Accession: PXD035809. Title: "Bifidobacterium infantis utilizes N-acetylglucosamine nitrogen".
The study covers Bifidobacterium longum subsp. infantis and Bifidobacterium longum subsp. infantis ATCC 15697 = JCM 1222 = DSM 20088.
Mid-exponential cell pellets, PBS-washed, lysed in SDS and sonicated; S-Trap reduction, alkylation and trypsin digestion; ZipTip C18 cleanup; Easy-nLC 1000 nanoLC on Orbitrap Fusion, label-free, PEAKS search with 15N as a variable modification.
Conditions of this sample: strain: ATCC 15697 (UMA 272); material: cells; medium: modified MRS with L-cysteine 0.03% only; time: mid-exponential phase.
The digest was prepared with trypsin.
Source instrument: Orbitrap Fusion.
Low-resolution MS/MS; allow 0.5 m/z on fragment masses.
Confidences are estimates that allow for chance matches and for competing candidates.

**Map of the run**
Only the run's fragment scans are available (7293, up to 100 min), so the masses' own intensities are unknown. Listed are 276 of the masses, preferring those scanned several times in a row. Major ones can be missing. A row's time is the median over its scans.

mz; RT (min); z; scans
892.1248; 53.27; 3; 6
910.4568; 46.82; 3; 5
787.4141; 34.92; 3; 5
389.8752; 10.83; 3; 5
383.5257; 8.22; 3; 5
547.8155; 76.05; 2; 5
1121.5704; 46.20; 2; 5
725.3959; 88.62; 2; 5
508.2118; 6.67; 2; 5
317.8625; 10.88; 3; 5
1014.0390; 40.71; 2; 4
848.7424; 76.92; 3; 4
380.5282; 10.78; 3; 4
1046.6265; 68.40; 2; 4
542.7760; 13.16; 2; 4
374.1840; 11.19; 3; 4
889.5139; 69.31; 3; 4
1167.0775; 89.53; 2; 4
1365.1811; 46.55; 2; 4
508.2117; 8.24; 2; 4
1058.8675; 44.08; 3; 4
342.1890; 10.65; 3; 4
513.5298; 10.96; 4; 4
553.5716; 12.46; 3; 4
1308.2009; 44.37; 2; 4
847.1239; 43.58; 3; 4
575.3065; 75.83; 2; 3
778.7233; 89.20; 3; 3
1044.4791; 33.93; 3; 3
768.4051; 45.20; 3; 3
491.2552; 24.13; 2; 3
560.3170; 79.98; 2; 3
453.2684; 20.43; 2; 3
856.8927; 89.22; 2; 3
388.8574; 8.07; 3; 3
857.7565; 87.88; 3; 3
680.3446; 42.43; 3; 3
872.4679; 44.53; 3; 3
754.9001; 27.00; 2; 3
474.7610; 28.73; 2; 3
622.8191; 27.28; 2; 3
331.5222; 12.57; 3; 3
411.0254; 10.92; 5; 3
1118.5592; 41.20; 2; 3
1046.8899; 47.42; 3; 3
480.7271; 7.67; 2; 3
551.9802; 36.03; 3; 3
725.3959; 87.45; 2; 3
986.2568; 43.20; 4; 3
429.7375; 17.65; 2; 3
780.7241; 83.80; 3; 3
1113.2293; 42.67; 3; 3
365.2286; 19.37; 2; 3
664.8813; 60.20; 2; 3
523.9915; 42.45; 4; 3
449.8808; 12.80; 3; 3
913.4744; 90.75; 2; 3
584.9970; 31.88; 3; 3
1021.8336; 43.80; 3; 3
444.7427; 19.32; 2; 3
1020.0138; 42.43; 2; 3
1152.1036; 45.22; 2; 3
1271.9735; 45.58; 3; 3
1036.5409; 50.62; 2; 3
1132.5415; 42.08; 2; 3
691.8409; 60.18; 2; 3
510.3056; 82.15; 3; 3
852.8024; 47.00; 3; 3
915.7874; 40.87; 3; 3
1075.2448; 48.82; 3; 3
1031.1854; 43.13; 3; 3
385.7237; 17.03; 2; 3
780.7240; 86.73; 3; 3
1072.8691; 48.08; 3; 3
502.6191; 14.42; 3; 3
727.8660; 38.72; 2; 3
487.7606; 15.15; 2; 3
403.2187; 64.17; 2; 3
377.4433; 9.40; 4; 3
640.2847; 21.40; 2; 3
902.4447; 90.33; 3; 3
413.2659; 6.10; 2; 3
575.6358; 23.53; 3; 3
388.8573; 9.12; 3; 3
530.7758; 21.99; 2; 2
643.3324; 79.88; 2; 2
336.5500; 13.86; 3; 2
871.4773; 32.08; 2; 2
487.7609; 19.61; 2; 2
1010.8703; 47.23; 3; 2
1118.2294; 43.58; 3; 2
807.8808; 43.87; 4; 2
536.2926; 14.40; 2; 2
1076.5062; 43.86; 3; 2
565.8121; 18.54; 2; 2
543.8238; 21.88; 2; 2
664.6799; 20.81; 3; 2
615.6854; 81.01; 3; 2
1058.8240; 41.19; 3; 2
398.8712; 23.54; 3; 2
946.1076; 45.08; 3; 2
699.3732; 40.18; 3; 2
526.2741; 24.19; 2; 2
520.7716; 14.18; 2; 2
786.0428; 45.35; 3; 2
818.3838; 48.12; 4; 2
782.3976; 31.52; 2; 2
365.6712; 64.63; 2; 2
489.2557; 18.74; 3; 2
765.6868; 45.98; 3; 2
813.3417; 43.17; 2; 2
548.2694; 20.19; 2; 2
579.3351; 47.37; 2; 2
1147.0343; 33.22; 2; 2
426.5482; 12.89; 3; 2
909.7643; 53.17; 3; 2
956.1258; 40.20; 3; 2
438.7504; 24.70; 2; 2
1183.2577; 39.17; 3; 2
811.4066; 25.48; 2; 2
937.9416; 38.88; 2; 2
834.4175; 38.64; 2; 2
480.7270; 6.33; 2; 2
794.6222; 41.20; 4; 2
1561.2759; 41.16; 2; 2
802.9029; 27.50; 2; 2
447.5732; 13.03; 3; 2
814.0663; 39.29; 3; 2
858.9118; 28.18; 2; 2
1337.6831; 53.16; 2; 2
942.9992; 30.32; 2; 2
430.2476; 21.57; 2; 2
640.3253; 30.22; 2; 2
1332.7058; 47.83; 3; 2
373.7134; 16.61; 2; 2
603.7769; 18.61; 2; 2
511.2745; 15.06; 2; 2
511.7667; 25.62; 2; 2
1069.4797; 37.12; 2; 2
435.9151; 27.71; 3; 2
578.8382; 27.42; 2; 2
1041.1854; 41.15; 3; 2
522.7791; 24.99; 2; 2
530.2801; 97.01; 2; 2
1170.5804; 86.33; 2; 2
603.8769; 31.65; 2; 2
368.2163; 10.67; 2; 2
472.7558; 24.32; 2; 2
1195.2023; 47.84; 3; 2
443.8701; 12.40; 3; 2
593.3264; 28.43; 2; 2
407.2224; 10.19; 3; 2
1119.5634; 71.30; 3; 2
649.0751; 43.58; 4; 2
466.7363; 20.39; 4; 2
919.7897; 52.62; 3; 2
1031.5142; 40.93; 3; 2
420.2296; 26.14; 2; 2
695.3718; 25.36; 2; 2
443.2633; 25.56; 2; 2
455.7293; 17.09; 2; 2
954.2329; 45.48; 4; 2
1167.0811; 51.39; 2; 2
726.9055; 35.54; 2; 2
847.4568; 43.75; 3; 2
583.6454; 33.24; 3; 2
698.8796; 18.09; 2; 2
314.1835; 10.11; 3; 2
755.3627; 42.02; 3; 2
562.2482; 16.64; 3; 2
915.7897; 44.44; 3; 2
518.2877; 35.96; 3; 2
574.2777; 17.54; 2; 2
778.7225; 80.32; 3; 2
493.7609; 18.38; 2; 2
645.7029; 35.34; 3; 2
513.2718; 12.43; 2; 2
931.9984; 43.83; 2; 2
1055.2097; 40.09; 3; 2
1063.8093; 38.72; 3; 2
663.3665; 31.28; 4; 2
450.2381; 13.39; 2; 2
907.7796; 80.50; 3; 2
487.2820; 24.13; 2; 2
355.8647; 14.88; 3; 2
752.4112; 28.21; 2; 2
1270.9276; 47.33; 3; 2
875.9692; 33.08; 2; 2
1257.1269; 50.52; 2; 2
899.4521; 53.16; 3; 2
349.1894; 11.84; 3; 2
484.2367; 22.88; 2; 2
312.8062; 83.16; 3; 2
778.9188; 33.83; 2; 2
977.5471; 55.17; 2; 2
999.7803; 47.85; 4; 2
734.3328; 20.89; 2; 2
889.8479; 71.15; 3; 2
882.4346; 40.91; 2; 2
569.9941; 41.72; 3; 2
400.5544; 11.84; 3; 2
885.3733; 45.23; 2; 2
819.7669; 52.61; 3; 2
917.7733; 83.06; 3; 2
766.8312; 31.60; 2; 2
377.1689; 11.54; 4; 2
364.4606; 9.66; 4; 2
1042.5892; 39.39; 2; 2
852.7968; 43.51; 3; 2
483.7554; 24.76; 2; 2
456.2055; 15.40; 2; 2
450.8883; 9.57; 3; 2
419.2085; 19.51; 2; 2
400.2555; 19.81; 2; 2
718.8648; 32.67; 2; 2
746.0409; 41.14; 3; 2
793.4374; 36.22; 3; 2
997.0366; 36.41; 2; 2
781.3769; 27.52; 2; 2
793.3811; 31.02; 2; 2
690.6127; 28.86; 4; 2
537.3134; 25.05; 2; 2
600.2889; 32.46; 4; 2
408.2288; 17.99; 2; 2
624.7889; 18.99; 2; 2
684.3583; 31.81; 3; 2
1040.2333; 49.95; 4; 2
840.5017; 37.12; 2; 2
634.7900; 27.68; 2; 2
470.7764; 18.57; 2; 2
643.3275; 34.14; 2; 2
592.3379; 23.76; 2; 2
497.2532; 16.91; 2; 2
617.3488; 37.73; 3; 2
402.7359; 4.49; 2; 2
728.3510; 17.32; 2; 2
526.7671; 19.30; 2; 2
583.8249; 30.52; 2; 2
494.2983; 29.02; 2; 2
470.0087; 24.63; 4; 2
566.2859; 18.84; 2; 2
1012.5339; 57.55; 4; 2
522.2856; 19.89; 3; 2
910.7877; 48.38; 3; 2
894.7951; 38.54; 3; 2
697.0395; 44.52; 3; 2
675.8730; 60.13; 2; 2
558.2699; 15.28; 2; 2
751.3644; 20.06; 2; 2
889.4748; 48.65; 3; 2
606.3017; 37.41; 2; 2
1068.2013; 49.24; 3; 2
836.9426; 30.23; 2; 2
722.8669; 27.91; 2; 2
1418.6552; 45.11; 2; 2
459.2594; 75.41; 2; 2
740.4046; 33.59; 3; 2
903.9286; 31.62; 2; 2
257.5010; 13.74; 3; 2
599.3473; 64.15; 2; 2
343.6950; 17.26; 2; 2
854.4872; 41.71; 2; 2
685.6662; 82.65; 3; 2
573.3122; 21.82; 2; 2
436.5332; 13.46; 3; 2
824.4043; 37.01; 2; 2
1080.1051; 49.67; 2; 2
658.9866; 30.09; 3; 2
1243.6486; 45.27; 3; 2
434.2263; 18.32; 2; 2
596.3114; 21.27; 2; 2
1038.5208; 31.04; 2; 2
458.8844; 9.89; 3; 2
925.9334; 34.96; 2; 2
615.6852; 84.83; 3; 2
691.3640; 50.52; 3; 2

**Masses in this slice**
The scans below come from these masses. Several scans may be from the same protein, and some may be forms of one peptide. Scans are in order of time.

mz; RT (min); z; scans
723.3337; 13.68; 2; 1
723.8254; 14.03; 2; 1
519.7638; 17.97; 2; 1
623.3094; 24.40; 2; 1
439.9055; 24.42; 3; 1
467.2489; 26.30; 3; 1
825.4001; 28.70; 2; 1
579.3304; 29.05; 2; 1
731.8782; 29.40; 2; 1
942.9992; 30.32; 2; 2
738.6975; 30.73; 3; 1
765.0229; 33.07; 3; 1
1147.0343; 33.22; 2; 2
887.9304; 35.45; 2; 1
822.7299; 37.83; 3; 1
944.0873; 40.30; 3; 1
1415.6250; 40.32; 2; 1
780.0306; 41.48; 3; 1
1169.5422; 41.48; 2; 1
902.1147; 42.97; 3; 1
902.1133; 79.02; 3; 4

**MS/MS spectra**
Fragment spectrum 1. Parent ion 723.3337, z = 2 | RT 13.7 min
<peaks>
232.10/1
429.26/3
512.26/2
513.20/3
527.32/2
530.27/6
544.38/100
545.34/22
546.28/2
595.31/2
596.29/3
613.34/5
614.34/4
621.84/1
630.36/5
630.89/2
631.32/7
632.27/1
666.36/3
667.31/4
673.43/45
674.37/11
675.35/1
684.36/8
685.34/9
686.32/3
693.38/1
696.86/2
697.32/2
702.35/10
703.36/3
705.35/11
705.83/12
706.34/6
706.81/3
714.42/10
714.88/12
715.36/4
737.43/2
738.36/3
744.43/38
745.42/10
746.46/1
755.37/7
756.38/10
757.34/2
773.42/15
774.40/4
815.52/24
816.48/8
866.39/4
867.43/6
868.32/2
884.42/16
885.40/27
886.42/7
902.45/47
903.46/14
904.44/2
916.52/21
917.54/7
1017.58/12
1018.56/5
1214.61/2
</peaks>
Proposed sequence: ADNQTTAAEPTNGR - secure
Protein: ATP synthase subunit beta (atpD, B7GTZ3)
Ions assigned:
b5-H2O 512.26
b5-NH3 513.20
y5-NH3 527.32
b5 530.27
y5 544.38
y5 13C 545.34
b6-H2O 613.34
y12^2 630.36
b6 631.32
b6 13C 632.27
y6 673.43
y6 13C 674.37
b7-H2O 684.36
b7-NH3 685.34
b7-NH3 13C 686.32
b7 702.35
b7 13C 703.36
prec-H2O^2 714.42
y7 744.43
y7 13C 745.42
b8-H2O 755.37
b8-NH3 756.38
b8-NH3 13C 757.34
b8 773.42
b8 13C 774.40
y8 815.52
y8 13C 816.48
b9-H2O 884.42
b9-NH3 885.40
b9-NH3 13C 886.42
b9 902.45
b9 13C 903.46
y9 916.52
y9 13C 917.54
y10 1017.58
y10 13C 1018.56
b12 1214.61

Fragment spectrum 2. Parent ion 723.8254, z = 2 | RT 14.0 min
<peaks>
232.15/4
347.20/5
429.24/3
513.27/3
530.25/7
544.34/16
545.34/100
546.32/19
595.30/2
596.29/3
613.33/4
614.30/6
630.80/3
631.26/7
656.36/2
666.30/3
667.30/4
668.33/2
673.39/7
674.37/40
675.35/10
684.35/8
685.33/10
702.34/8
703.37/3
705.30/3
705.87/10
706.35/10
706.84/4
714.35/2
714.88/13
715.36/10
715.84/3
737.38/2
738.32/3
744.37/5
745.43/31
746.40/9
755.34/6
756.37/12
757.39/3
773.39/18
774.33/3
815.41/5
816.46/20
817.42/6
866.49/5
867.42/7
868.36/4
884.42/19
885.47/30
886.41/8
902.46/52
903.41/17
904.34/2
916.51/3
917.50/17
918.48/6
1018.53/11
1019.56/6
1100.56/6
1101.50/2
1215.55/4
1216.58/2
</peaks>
Relative to scan 1, this peptide measures about 0.98 Da heavier. The peaks in common include that scan's b5, b6, b7, b8 and b9.
Proposed sequence: ADNQTTAAEPTN[Deamidated]GR - secure
Protein: ATP synthase subunit beta (atpD, B7GTZ3)
Ions assigned:
y2 232.15
y3 347.20
b4 429.24
b5-NH3 513.27
b5 530.25
y5 545.34
y5 13C 546.32
b6-H2O 613.33
b6-NH3 614.30
b6 631.26
y6-H2O 656.36
y6 674.37
y6 13C 675.35
b7-H2O 684.35
b7-NH3 685.33
b7 702.34
b7 13C 703.37
prec-H2O^2 714.88
y7 745.43
y7 13C 746.40
b8-H2O 755.34
b8-NH3 756.37
b8-NH3 13C 757.39
b8 773.39
b8 13C 774.33
y8 816.46
y8 13C 817.42
b9-H2O 884.42
b9-NH3 885.47
b9-NH3 13C 886.41
b9 902.46
b9 13C 903.41
y9 917.50
y9 13C 918.48
y10 1018.53
y10 13C 1019.56
b11 1100.56
b11 13C 1101.50
b12 1215.55
b12 13C 1216.58

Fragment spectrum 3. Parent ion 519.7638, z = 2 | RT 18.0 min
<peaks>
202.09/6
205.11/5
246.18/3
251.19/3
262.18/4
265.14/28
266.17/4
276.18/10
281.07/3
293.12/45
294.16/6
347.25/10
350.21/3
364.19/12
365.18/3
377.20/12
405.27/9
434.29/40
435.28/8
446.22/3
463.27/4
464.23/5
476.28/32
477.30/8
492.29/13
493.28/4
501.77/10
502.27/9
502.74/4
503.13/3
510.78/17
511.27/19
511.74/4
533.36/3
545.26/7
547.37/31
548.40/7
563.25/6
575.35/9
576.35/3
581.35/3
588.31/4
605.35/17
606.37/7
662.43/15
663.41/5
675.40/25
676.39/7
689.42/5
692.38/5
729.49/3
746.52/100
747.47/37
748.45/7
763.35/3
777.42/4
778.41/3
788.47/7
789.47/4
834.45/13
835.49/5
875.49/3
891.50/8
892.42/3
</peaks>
Proposed sequence: YEAQLSTAR - secure
Protein: ATP synthase subunit b (atpF, B7GTY9)
Ions assigned:
y2 246.18
a2 265.14
b2 293.12
y3 347.25
b3 364.19
b3 13C 365.18
y4 434.29
y4 13C 435.28
a4 464.23
b4 492.29
b4 13C 493.28
prec-H2O^2 510.78
y5 547.37
y5 13C 548.40
b5-NH3 588.31
b5 605.35
b5 13C 606.37
y6 675.40
y6 13C 676.39
b6 692.38
y7-NH3 729.49
y7 746.52
y7 13C 747.47
y8 875.49

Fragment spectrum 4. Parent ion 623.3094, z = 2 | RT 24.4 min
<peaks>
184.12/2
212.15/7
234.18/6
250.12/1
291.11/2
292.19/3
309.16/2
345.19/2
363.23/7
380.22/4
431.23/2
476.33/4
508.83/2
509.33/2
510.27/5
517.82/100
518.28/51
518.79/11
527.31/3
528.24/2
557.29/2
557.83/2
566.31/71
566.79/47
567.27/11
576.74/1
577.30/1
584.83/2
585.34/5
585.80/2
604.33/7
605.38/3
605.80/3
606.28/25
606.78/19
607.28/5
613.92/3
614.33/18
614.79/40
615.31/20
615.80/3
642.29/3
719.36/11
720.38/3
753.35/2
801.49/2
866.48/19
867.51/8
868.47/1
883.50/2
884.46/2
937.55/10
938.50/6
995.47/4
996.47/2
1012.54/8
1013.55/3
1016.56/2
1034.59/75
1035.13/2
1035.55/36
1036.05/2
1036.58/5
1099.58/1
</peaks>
Proposed sequence: NPPAFDQLESK - secure
Protein: ATP synthase subunit beta (atpD, B7GTZ3)
Ions assigned:
a2 184.12
b2 212.15
y2 234.18
b3-NH3 292.19
b3 309.16
y3-H2O 345.19
b4 380.22
y4 476.33
b5-H2O 509.33
b5-NH3 510.27
y9^2 517.82
b5 527.31
y10^2 566.31
y5 604.33
y5 13C 605.38
b6 642.29
y6 719.36
y6 13C 720.38
y7 866.48
y7 13C 867.51
b8 883.50
y8 937.55
y8 13C 938.50
b9-NH3 995.47
b9-NH3 13C 996.47
b9 1012.54
b9 13C 1013.55
y9-H2O 1016.56
y9 1034.59
b10 1099.58

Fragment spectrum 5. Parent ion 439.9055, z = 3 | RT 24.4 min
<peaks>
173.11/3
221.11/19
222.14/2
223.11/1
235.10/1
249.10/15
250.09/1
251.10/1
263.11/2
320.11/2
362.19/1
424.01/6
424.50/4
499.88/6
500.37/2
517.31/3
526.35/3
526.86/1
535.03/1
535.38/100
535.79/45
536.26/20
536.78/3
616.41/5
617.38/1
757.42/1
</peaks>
Proposed sequence: C[+45.9877]VALKPTDGLVR - probable
Protein: ATP synthase subunit beta (atpD, B7GTZ3)
Ions assigned:
a2 221.11
b2 249.10
y9^2 499.88
y10-H2O^2 526.35
y10^2 535.38
y7 757.42

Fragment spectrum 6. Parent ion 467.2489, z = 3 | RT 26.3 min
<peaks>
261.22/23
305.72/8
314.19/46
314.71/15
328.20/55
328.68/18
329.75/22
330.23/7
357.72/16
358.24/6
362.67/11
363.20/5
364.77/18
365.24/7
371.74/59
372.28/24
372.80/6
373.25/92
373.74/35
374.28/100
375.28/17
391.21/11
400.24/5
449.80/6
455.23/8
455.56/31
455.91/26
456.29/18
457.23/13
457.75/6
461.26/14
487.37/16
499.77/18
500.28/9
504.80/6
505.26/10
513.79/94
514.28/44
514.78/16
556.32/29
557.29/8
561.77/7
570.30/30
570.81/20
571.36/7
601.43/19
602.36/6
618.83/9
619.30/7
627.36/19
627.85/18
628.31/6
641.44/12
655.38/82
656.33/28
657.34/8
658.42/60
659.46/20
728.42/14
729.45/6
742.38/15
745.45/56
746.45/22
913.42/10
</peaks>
Proposed sequence: GHVFDVSGNILNK - secure
Protein: ATP synthase subunit beta (atpD, B7GTZ3)
Ions assigned:
y2 261.22
b6^2 328.20
y6^2 329.75
b7-H2O^2 362.67
b7^2 371.74
y7^2 373.25
y3 374.28
y3 13C 375.28
b8-H2O^2 391.21
b8^2 400.24
prec-H2O^3 461.26
y4 487.37
b10-H2O^2 504.80
b10^2 513.79
b5 556.32
b5 13C 557.29
b11^2 570.30
y5 601.43
y5 13C 602.36
b12^2 627.36
y6-NH3 641.44
b6 655.38
b6 13C 656.33
y6 658.42
y6 13C 659.46
y7-NH3 728.42
y7-NH3 13C 729.45
b7 742.38
y7 745.45
y7 13C 746.45
b9 913.42

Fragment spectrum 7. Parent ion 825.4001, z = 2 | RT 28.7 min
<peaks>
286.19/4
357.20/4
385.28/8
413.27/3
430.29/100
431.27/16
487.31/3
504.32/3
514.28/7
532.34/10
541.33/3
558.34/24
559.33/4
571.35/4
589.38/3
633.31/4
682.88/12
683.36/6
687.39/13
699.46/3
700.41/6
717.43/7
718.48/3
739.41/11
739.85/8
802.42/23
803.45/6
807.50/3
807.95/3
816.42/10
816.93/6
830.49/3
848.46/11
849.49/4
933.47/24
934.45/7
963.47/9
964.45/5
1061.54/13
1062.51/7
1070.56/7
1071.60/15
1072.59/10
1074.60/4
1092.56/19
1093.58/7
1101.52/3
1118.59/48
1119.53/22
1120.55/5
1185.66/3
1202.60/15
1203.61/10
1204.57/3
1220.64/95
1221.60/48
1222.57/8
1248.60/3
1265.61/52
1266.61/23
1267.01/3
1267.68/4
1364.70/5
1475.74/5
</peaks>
Proposed sequence: TALVFGQMDEQPGTR - secure
Protein: ATP synthase subunit beta (atpD, B7GTZ3)
Ions assigned:
b3 286.19
b4 385.28
y4-NH3 413.27
y4 430.29
y4 13C 431.27
a5 504.32
b5-H2O 514.28
b5 532.34
y5-NH3 541.33
y5 558.34
y5 13C 559.33
b6-H2O 571.35
b6 589.38
y11^2 633.31
y12^2 682.88
y6 687.39
b7-H2O 699.46
b7-NH3 700.41
b7 717.43
b7 13C 718.48
y13^2 739.41
y7 802.42
y7 13C 803.45
prec-H2O^2 816.42
b8-H2O 830.49
b8 848.46
b8 13C 849.49
y8 933.47
y8 13C 934.45
b9 963.47
b9 13C 964.45
y9 1061.54
y9 13C 1062.51
b10-H2O 1074.60
b10 1092.56
b10 13C 1093.58
y10-NH3 1101.52
y10 1118.59
y10 13C 1119.53
b11-H2O 1202.60
b11 1220.64
b11 13C 1221.60
y11-NH3 1248.60
y11 1265.61
y11 13C 1266.61
y12 1364.70
b14 1475.74

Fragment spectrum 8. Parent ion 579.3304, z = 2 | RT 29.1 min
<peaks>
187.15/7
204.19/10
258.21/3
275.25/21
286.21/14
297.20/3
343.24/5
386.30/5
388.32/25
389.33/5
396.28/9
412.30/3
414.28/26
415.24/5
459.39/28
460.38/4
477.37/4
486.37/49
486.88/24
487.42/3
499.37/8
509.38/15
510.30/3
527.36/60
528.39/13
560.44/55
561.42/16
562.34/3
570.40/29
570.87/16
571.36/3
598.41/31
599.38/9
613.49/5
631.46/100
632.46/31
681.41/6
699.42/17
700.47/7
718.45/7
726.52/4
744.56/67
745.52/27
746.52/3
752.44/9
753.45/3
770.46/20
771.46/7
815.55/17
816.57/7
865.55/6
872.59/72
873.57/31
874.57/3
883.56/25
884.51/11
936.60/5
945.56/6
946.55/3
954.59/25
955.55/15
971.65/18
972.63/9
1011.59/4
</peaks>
Proposed sequence: GEVGALATALAGK - secure
Protein: ATP synthase subunit b (atpF, B7GTY9)
Ions assigned:
y2 204.19
y3 275.25
b3 286.21
b4 343.24
a5 386.30
y4 388.32
y4 13C 389.33
b5-H2O 396.28
b5 414.28
b5 13C 415.24
y5 459.39
y5 13C 460.38
y11^2 486.37
a6 499.37
b6-H2O 509.38
b6-H2O 13C 510.30
b6 527.36
b6 13C 528.39
y6 560.44
y6 13C 561.42
b7 598.41
b7 13C 599.38
y7-H2O 613.49
y7 631.46
y7 13C 632.46
b8-H2O 681.41
b8 699.42
b8 13C 700.47
y8-H2O 726.52
y8 744.56
y8 13C 745.52
b9-H2O 752.44
b9-H2O 13C 753.45
b9 770.46
b9 13C 771.46
y9 815.55
y9 13C 816.57
b10-H2O 865.55
y10 872.59
y10 13C 873.57
b10 883.56
b10 13C 884.51
b11-H2O 936.60
b11 954.59
b11 13C 955.55
y11 971.65
y11 13C 972.63
b12 1011.59

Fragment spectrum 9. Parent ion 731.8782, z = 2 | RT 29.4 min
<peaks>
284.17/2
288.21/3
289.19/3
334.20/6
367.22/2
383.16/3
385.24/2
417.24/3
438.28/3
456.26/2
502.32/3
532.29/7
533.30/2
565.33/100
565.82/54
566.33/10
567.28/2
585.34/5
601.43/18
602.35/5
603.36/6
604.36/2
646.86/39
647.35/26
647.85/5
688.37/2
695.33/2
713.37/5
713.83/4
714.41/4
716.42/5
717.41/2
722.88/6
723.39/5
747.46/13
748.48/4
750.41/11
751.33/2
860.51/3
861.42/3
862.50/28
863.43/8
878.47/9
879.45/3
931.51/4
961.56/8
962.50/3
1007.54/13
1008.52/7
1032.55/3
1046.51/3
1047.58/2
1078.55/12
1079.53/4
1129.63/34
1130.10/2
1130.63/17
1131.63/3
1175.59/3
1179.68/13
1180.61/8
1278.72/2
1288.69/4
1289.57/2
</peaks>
Proposed sequence: GIYPAVDPLSSTSR - secure
Protein: ATP synthase subunit beta (atpD, B7GTZ3)
Ions assigned:
b3 334.20
b5 502.32
y11^2 565.33
b6 601.43
b6 13C 602.35
y12^2 646.86
a7 688.37
b7 716.42
b7 13C 717.41
prec-H2O^2 722.88
y7 747.46
y7 13C 748.48
y8 862.50
y8 13C 863.43
y9 961.56
y9 13C 962.50
y10 1032.55
y11 1129.63
b13 1288.69
b13 13C 1289.57

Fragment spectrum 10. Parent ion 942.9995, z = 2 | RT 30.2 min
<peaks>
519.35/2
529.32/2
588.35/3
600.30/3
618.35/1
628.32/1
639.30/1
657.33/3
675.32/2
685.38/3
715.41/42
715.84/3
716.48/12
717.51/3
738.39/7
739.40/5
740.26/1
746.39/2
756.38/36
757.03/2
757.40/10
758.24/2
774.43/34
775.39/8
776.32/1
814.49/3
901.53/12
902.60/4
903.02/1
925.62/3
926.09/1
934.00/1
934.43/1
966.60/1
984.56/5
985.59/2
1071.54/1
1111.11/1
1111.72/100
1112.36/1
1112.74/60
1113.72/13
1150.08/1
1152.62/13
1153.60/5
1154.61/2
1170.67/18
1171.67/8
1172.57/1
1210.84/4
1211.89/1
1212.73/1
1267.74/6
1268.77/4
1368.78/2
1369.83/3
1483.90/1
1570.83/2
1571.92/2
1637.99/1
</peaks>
Proposed sequence: GASVSDTGVPISVPVGDVTK - secure
Protein: ATP synthase subunit beta (atpD, B7GTZ3)
Ions assigned:
y5 519.35
b7-H2O 600.30
b8-H2O 657.33
b8 675.32
y7 715.41
b9-H2O 756.38
b9 774.43
b9 13C 775.39
y8 814.49
y9 901.53
y9 13C 902.60
b11-H2O 966.60
b11 984.56
b11 13C 985.59
b12 1071.54
y11 1111.72
b13-H2O 1152.62
b13-H2O 13C 1153.60
b13 1170.67
b13 13C 1171.67
y12 1210.84
y12 13C 1211.89
y14 1368.78

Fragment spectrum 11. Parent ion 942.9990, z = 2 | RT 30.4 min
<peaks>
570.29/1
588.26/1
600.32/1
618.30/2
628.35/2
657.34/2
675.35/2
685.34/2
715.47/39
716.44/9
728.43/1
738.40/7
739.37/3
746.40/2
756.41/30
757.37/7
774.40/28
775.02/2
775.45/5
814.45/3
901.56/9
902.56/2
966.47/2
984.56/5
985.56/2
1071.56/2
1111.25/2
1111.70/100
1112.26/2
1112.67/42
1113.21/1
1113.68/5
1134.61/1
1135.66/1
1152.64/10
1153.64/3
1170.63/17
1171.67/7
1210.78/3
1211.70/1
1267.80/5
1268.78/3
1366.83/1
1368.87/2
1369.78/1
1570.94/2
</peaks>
The same precursor as scan 10 and at about the same time. The peaks in common include scan 10's b12, b13, y7, y8, y9, y11, y12 and y14.
Proposed sequence: GASVSDTGVPISVPVGDVTK - secure
Protein: ATP synthase subunit beta (atpD, B7GTZ3)
Ions assigned:
b7 618.30
b8-H2O 657.34
b8 675.35
y7 715.47
y7 13C 716.44
b9-H2O 756.41
b9 774.40
y8 814.45
y9 901.56
y9 13C 902.56
b11 984.56
b11 13C 985.56
b12 1071.56
y11 1111.70
b13-H2O 1152.64
b13 1170.63
b13 13C 1171.67
y12 1210.78
y12 13C 1211.70
y14 1368.87
y14 13C 1369.78

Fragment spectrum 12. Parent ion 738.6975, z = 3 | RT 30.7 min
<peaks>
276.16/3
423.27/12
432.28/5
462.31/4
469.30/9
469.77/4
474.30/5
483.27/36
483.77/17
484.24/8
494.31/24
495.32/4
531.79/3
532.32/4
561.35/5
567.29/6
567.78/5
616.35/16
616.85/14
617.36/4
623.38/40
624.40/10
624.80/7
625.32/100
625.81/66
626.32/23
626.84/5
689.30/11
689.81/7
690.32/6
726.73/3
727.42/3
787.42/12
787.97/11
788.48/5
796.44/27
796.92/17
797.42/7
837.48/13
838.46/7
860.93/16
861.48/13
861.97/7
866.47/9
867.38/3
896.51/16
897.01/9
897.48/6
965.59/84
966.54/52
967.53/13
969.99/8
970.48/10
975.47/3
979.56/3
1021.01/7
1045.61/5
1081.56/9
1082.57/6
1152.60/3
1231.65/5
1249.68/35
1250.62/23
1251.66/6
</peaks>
Proposed sequence: FTGRPGSYVPADETIEAFTR - secure
Protein: ATP synthase subunit beta (atpD, B7GTZ3)
Ions assigned:
y2 276.16
y3 423.27
b4 462.31
b9^2 483.27
y4 494.31
y4 13C 495.32
b10^2 531.79
b11^2 567.29
b6 616.35
y5 623.38
y5 13C 624.40
b12^2 624.80
b13^2 689.30
b15-H2O^2 787.42
b15^2 796.44
y7 837.48
b16^2 860.93
b8 866.47
b8 13C 867.38
b17^2 896.51
b9 965.59
y8 966.54
y8 13C 967.53
b18^2 969.99
y9 1081.56
y9 13C 1082.57
y10 1152.60
y11 1249.68
y11 13C 1250.62

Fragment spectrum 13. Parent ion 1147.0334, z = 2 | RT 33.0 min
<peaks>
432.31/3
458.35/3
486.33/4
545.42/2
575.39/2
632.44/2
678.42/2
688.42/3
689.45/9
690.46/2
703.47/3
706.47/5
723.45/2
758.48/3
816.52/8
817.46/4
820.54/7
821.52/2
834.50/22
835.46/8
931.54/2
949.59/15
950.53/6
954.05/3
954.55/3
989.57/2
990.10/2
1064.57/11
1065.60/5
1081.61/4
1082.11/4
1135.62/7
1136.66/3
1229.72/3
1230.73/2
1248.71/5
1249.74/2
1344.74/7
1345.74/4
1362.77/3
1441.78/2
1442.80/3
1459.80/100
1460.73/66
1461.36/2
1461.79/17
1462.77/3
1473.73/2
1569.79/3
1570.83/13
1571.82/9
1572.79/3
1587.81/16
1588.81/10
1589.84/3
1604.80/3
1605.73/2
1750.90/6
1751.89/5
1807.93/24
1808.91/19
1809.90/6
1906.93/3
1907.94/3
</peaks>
Proposed sequence: MPSAVGYQPNLADEMGSLQER - secure
Protein: ATP synthase subunit beta (atpD, B7GTZ3)
Ions assigned:
y3 432.31
a5 458.35
b5 486.33
y4 545.42
y5 632.44
a7 678.42
b7-H2O 688.42
y6 689.45
y6 13C 690.46
b7 706.47
b8-H2O 816.52
y7 820.54
y7 13C 821.52
b8 834.50
b8 13C 835.46
y8 949.59
y8 13C 950.53
y17^2 954.05
y18^2 989.57
y9 1064.57
y9 13C 1065.60
y20^2 1081.61
y10 1135.62
y10 13C 1136.66
b12 1229.72
y11 1248.71
y11 13C 1249.74
y12 1362.77
y13-H2O 1441.78
y13-NH3 1442.80
y13 1459.80
y13 13C 1460.73
b14 1473.73
y14-H2O 1569.79
y14-NH3 1570.83
y14-NH3 13C 1571.82
y14 1587.81
y14 13C 1588.81
b15 1604.80
b15 13C 1605.73
y15 1750.90
y15 13C 1751.89
y16 1807.93
y16 13C 1808.91
y17 1906.93
y17 13C 1907.94

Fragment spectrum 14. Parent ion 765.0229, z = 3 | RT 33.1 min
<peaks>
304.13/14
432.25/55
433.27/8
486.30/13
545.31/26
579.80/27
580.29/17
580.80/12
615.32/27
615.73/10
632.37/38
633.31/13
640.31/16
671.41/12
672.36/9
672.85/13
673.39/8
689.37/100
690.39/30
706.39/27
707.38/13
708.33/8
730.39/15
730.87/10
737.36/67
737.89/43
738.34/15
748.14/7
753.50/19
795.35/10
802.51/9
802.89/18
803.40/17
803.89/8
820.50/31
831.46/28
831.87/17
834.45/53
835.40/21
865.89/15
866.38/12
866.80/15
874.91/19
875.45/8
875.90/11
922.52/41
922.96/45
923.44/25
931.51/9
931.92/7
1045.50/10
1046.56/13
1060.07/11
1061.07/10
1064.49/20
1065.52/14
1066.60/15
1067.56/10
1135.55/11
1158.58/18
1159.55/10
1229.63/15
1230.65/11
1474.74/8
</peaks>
The same neutral mass as scan 13, in a different charge state and at about the same time. Shared peaks include scan 13's b12, y3, y4, y5, y6, y7, y9 and y10.
Proposed sequence: MPSAVGYQPNLADEMGSLQER - secure
Protein: ATP synthase subunit beta (atpD, B7GTZ3)
Ions assigned:
y2 304.13
y3 432.25
y3 13C 433.27
b5 486.30
y4 545.31
b11^2 579.80
b12^2 or y5-NH3 615.32
y5 632.37
y5 13C 633.31
y6-H2O 671.41
b13^2 or y12-H2O^2 672.85
y6 689.37
y6 13C 690.39
b7 706.39
b7 13C 707.38
y13^2 730.39
b14^2 737.36
b15^2 802.89
y7 820.50
b16^2 831.46
b8 834.45
b8 13C 835.40
b17-H2O^2 865.89
b17^2 874.91
b18-H2O^2 922.52
b18^2 931.92
b10 1045.50
y9-H2O 1046.56
b20^2 1060.07
y9 1064.49
y9 13C 1065.52
y10 1135.55
b11 1158.58
b11 13C 1159.55
b12 1229.63
b12 13C 1230.65

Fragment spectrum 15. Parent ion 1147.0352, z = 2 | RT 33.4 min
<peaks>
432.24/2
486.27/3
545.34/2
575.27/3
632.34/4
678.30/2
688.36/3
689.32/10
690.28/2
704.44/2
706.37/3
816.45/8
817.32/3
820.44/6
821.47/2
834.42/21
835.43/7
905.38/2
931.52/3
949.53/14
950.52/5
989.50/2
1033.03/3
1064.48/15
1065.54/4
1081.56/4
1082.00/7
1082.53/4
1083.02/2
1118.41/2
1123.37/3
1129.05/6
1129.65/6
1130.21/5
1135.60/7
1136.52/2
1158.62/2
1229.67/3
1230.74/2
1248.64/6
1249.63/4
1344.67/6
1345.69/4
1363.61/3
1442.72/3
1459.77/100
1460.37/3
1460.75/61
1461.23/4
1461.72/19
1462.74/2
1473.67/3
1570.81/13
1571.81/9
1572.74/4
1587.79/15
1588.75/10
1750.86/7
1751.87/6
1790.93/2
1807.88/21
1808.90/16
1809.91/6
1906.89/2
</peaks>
Same precursor as scan 13 and at about the same time. Shared peaks include that scan's y11, y13, y14, y15, y16, y17, y18^2 and y20^2.
Proposed sequence: MPSAVGYQPNLADEMGSLQER - secure
Protein: ATP synthase subunit beta (atpD, B7GTZ3)
Ions assigned:
y3 432.24
b5 486.27
y4 545.34
y5 632.34
a7 678.30
b7-H2O 688.36
y6 689.32
y6 13C 690.28
b7 706.37
b8-H2O 816.45
y7 820.44
y7 13C 821.47
b8 834.42
b8 13C 835.43
y8 949.53
y8 13C 950.52
y18^2 989.50
y19^2 1033.03
y9 1064.48
y9 13C 1065.54
y20^2 1081.56
y10 1135.60
y10 13C 1136.52
b11 1158.62
b12 1229.67
y11 1248.64
y11 13C 1249.63
y13-NH3 1442.72
y13 1459.77
b14 1473.67
y14-NH3 1570.81
y14-NH3 13C 1571.81
y14 1587.79
y14 13C 1588.75
y15 1750.86
y15 13C 1751.87
y16-NH3 1790.93
y16 1807.88
y16 13C 1808.90
y17 1906.89

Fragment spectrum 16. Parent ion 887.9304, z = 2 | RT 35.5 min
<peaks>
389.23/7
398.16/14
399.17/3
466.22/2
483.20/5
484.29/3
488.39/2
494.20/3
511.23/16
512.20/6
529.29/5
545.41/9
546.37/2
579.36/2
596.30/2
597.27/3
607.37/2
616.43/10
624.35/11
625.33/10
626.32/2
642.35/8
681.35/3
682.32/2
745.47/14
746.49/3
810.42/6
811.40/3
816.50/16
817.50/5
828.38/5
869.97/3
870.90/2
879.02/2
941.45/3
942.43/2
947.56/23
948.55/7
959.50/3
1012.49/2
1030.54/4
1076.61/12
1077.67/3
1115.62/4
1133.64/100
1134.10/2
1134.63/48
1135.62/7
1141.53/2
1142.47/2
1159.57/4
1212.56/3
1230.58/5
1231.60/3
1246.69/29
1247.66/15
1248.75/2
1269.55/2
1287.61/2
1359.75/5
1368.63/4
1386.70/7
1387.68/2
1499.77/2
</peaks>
Proposed sequence: EGNDLIGEMAEAGVLEK - secure
Protein: ATP synthase subunit beta (atpD, B7GTZ3)
Ions assigned:
y3 389.23
b4-H2O 398.16
y4 488.39
b5-H2O 511.23
b5 529.29
y5 545.41
y5 13C 546.37
y6 616.43
b6-H2O 624.35
b6 642.35
b7-H2O 681.35
y7 745.47
y7 13C 746.49
b8-H2O 810.42
y8 816.50
y8 13C 817.50
b8 828.38
prec-H2O^2 879.02
b9-H2O 941.45
y9 947.56
y9 13C 948.55
b9 959.50
b10-H2O 1012.49
b10 1030.54
y10 1076.61
y10 13C 1077.67
y11-H2O 1115.62
y11 1133.64
b11-H2O 1141.53
b11 1159.57
b12-H2O 1212.56
b12 1230.58
b12 13C 1231.60
y12 1246.69
y12 13C 1247.66
b13-H2O 1269.55
b13 1287.61
y13 1359.75
b14-H2O 1368.63
b14 1386.70
b14 13C 1387.68
b15 1499.77

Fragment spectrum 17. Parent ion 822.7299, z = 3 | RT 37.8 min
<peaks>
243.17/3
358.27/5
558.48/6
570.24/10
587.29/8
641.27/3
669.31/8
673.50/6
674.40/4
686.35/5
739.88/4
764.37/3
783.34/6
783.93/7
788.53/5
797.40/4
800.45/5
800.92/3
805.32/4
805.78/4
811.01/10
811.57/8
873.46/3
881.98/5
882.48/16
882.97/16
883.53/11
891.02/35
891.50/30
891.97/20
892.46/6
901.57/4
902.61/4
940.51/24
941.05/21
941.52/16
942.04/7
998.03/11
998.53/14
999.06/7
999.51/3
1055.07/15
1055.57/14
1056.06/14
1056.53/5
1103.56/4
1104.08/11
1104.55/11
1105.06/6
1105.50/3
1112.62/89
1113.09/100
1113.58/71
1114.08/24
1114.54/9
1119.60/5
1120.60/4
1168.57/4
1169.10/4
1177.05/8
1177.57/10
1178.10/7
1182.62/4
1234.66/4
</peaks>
Proposed sequence: LEDNDVQSSMIDSMIDDLAVKK - secure
Protein: ATP synthase subunit b (atpF, B7GTY9)
Ions assigned:
b2 243.17
b3 358.27
y5 558.48
b5-NH3 570.24
b5 587.29
b6-NH3 669.31
y6 673.50
b6 686.35
y13^2 739.88
y7 788.53
b7-NH3 797.40
y16^2 891.02
y17^2 940.51
y18^2 998.03
y19^2 1055.07
y20^2 1112.62
y21^2 1177.05
y11 1234.66

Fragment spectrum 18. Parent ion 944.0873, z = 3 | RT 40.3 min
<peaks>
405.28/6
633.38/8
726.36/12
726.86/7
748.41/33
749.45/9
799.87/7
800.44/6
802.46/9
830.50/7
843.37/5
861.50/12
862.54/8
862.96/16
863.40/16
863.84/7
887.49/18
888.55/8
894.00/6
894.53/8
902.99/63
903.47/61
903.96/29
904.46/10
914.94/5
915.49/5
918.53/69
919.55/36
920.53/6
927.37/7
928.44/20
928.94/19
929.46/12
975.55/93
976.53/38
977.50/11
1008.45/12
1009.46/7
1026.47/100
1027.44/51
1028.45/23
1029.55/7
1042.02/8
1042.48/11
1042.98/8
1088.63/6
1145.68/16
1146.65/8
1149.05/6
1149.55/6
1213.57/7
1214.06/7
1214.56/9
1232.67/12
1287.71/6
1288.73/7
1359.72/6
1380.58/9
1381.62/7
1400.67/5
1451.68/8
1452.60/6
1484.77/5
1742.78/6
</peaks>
Proposed sequence: IC[+45.9877]DGVYDDVPEQAFSGIGGIDDLEEK - probable
Protein: ATP synthase subunit beta (atpD, B7GTZ3)
Ions assigned:
y3 405.28
y5 633.38
b13^2 or y14^2 726.36
y6 748.41
y6 13C 749.45
b14^2 799.87
y7 861.50
y7 13C 862.54
b16-H2O^2 862.96
y17-H2O^2 894.00
y17^2 902.99
y8 918.53
y8 13C 919.55
b8 927.37
b17^2 928.44
y9 975.55
y9 13C 976.53
b9-H2O 1008.45
b9-H2O 13C 1009.46
b9 1026.47
b9 13C 1027.44
b20^2 1042.02
y10 1088.63
y11 1145.68
y11 13C 1146.65
y21^2 1149.05
b23^2 1213.57
y12-H2O 1214.56
y12 1232.67
b12 1380.58
b12 13C 1381.62
b13 1451.68
b13 13C 1452.60
b16 1742.78

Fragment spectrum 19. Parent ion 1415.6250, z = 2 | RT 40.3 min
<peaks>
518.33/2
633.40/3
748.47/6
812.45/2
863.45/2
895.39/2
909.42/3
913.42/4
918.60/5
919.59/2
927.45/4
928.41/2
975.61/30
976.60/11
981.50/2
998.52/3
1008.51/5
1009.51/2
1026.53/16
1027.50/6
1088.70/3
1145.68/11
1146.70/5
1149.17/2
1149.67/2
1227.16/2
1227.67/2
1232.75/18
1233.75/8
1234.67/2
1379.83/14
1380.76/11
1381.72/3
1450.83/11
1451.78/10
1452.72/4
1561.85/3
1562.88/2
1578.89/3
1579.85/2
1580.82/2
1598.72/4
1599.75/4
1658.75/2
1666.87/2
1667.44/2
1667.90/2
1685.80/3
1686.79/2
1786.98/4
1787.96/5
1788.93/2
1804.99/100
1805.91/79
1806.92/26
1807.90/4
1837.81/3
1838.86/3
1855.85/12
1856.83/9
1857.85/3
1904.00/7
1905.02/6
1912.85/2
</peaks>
Same neutral mass as scan 18, in a different charge state and at about the same time. The peaks in common include that scan's y5, y6, y8, y9, y10, y11, y12 and y21^2.
Proposed sequence: IC[+45.9877]DGVYDDVPEQAFSGIGGIDDLEEK - probable
Protein: ATP synthase subunit beta (atpD, B7GTZ3)
Ions assigned:
y4 518.33
y5 633.40
y6 748.47
b7 812.45
b8-H2O 909.42
y8 918.60
y8 13C 919.59
b8 927.45
b8 13C 928.41
y9 975.61
y9 13C 976.60
a9 998.52
b9-H2O 1008.51
b9 1026.53
b9 13C 1027.50
y10 1088.70
y11 1145.68
y11 13C 1146.70
y21^2 1149.17
y12 1232.75
y12 13C 1233.75
y13 1379.83
y14 1450.83
y15-NH3 1561.85
y15-NH3 13C 1562.88
y15 1578.89
y15 13C 1579.85
b14 1598.72
b14 13C 1599.75
b15 1685.80
b15 13C 1686.79
y17-H2O 1786.98
y17-NH3 1787.96
y17-NH3 13C 1788.93
y17 1804.99
y17 13C 1805.91
b17-H2O 1837.81
b17 1855.85
b17 13C 1856.83
y18 1904.00
y18 13C 1905.02
b18 1912.85

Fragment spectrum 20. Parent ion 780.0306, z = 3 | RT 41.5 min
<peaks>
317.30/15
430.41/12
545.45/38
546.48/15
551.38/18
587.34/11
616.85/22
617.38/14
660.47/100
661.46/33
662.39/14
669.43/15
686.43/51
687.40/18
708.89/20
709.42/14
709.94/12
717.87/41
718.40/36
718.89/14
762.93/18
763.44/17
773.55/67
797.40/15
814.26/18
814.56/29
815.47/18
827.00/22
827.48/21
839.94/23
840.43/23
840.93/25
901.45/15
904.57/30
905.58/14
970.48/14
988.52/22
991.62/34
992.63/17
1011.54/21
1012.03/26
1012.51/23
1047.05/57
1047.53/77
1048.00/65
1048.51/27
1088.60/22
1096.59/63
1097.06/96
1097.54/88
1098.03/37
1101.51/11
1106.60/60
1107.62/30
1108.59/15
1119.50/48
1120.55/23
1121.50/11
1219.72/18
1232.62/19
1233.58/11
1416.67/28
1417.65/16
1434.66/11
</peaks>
Compared with scan 17, this peptide measures about 128.10 Da lighter. Shared peaks include scan 17's b5 and b6. Shifted by that mass, divided by the ion's charge: that scan's y5 to 430.41 (y4 here), y6 to 545.45 (y5 here), y7 to 660.47 (y6 here), y11 to 1106.60 (y10 here), y16^2 to 827.00 (y15^2 here).
Proposed sequence: LEDNDVQSSMIDSMIDDLAVK - secure
Protein: ATP synthase subunit b (atpF, B7GTY9)
Ions assigned:
y3 317.30
y4 430.41
y5 545.45
y5 13C 546.48
b10-H2O^2 551.38
b5 587.34
b11^2 616.85
y6 660.47
y6 13C 661.46
b6-NH3 669.43
b6 686.43
b6 13C 687.40
b13-H2O^2 708.89
b13^2 717.87
y14^2 762.93
y7 773.55
b7-NH3 797.40
b7 814.56
b7 13C 815.47
y15^2 827.00
b15^2 839.94
b8 901.45
y8 904.57
y8 13C 905.58
b9-H2O 970.48
b9 988.52
y9 991.62
y9 13C 992.63
b18^2 1011.54
b19^2 1047.05
b20^2 1096.59
b10-H2O 1101.51
y10 1106.60
y10 13C 1107.62
b10 1119.50
b10 13C 1120.55
y11 1219.72
b11 1232.62
b11 13C 1233.58
b13-H2O 1416.67
b13-H2O 13C 1417.65
b13 1434.66

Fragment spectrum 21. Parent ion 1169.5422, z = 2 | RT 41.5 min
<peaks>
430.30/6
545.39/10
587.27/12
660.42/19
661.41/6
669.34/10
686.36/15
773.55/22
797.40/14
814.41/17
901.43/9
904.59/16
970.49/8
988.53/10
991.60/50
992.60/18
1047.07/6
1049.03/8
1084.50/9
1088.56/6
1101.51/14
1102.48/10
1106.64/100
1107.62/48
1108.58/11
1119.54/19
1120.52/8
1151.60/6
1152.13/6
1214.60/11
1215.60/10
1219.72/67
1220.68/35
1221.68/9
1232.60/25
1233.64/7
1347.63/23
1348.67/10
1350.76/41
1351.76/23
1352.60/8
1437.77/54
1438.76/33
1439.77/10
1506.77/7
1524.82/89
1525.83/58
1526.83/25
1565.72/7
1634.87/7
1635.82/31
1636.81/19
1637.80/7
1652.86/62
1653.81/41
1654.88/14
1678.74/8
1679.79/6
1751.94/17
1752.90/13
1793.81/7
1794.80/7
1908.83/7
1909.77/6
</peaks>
The same neutral mass as scan 20, at another charge and at about the same time. Shared peaks include scan 20's y4, y5, y6, y7, y8, y9, y10 and y11.
Proposed sequence: LEDNDVQSSMIDSMIDDLAVK - secure
Protein: ATP synthase subunit b (atpF, B7GTY9)
Ions assigned:
y4 430.30
y5 545.39
b5 587.27
y6 660.42
y6 13C 661.41
b6-NH3 669.34
b6 686.36
y7 773.55
b7-NH3 797.40
b7 814.41
b8 901.43
y8 904.59
b9-H2O 970.49
b9 988.53
y9 991.60
y9 13C 992.60
y10-H2O 1088.56
b10-H2O 1101.51
y10 1106.64
y10 13C 1107.62
b10 1119.54
b10 13C 1120.52
b11-H2O 1214.60
y11 1219.72
y11 13C 1220.68
b11 1232.60
b11 13C 1233.64
b12 1347.63
b12 13C 1348.67
y12 1350.76
y12 13C 1351.76
y13 1437.77
y13 13C 1438.76
y14-H2O 1506.77
y14 1524.82
y14 13C 1525.83
b14 1565.72
y15-H2O 1634.87
y15-NH3 1635.82
y15-NH3 13C 1636.81
y15 1652.86
y15 13C 1653.81
b15 1678.74
b15 13C 1679.79
y16 1751.94
y16 13C 1752.90
b16 1793.81
b16 13C 1794.80
b17 1908.83
b17 13C 1909.77

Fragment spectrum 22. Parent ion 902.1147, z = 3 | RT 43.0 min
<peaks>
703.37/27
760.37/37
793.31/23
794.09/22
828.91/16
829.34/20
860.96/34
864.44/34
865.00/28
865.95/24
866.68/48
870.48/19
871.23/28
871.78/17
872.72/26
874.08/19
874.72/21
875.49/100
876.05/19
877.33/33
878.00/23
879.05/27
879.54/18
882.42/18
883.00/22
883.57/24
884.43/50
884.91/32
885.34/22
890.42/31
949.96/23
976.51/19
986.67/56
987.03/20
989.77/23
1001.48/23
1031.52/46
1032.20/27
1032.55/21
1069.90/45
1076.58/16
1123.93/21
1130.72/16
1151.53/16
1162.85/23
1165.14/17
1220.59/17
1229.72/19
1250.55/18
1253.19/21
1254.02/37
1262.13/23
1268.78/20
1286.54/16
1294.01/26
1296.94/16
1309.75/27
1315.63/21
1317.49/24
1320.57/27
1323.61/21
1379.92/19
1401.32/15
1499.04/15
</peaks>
Proposed sequence: unassigned

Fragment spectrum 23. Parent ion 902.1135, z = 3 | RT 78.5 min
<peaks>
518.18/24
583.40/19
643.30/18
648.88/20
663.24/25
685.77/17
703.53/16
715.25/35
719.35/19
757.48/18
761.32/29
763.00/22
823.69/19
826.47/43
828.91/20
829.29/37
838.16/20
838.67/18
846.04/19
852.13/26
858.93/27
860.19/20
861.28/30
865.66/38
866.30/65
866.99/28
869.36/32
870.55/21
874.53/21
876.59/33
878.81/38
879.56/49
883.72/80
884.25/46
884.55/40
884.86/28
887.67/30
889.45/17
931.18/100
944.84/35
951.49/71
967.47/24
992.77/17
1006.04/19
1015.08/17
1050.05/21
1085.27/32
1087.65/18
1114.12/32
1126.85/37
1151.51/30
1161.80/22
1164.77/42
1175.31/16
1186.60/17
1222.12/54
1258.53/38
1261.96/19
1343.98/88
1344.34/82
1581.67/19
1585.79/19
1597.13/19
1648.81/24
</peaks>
Proposed sequence: no reliable match

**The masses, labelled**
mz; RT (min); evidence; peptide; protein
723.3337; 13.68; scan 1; ADNQTTAAEPTNGR; atpD
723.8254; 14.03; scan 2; ADNQTTAAEPTN[Deamidated]GR; atpD
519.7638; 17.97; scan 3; YEAQLSTAR; atpF
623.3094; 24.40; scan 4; NPPAFDQLESK; atpD
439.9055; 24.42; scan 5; C[+45.9877]VALKPTDGLVR; atpD
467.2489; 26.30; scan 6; GHVFDVSGNILNK; atpD
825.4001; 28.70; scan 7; TALVFGQMDEQPGTR; atpD
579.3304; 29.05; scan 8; GEVGALATALAGK; atpF
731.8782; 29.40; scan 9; GIYPAVDPLSSTSR; atpD
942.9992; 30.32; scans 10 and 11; GASVSDTGVPISVPVGDVTK; atpD
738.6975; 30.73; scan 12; FTGRPGSYVPADETIEAFTR; atpD
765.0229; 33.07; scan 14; MPSAVGYQPNLADEMGSLQER; atpD
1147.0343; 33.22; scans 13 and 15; MPSAVGYQPNLADEMGSLQER; atpD
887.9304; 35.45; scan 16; EGNDLIGEMAEAGVLEK; atpD
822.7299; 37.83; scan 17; LEDNDVQSSMIDSMIDDLAVKK; atpF
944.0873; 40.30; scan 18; IC[+45.9877]DGVYDDVPEQAFSGIGGIDDLEEK; atpD
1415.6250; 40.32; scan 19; IC[+45.9877]DGVYDDVPEQAFSGIGGIDDLEEK; atpD
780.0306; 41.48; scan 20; LEDNDVQSSMIDSMIDDLAVK; atpF
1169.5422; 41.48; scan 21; LEDNDVQSSMIDSMIDDLAVK; atpF
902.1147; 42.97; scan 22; unlabelled; -
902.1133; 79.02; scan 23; unlabelled; -

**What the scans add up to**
- Scans 1, 2, 4, 5, 6, 7, 9, 10, 11, 12, 13, 14, 15, 16, 18 and 19: 11 peptides of ATP synthase subunit beta (atpD, B7GTZ3). These scans cover residues 2-15, 75-119, 136-146, 209-240, 286-306, 354-367 and 435-480 of its 490 residues.
- Scans 3, 8, 17, 20 and 21: 4 peptides of ATP synthase subunit b (atpF, B7GTY9). These scans cover residues 72-80, 133-145 and 151-172 of its 172 residues.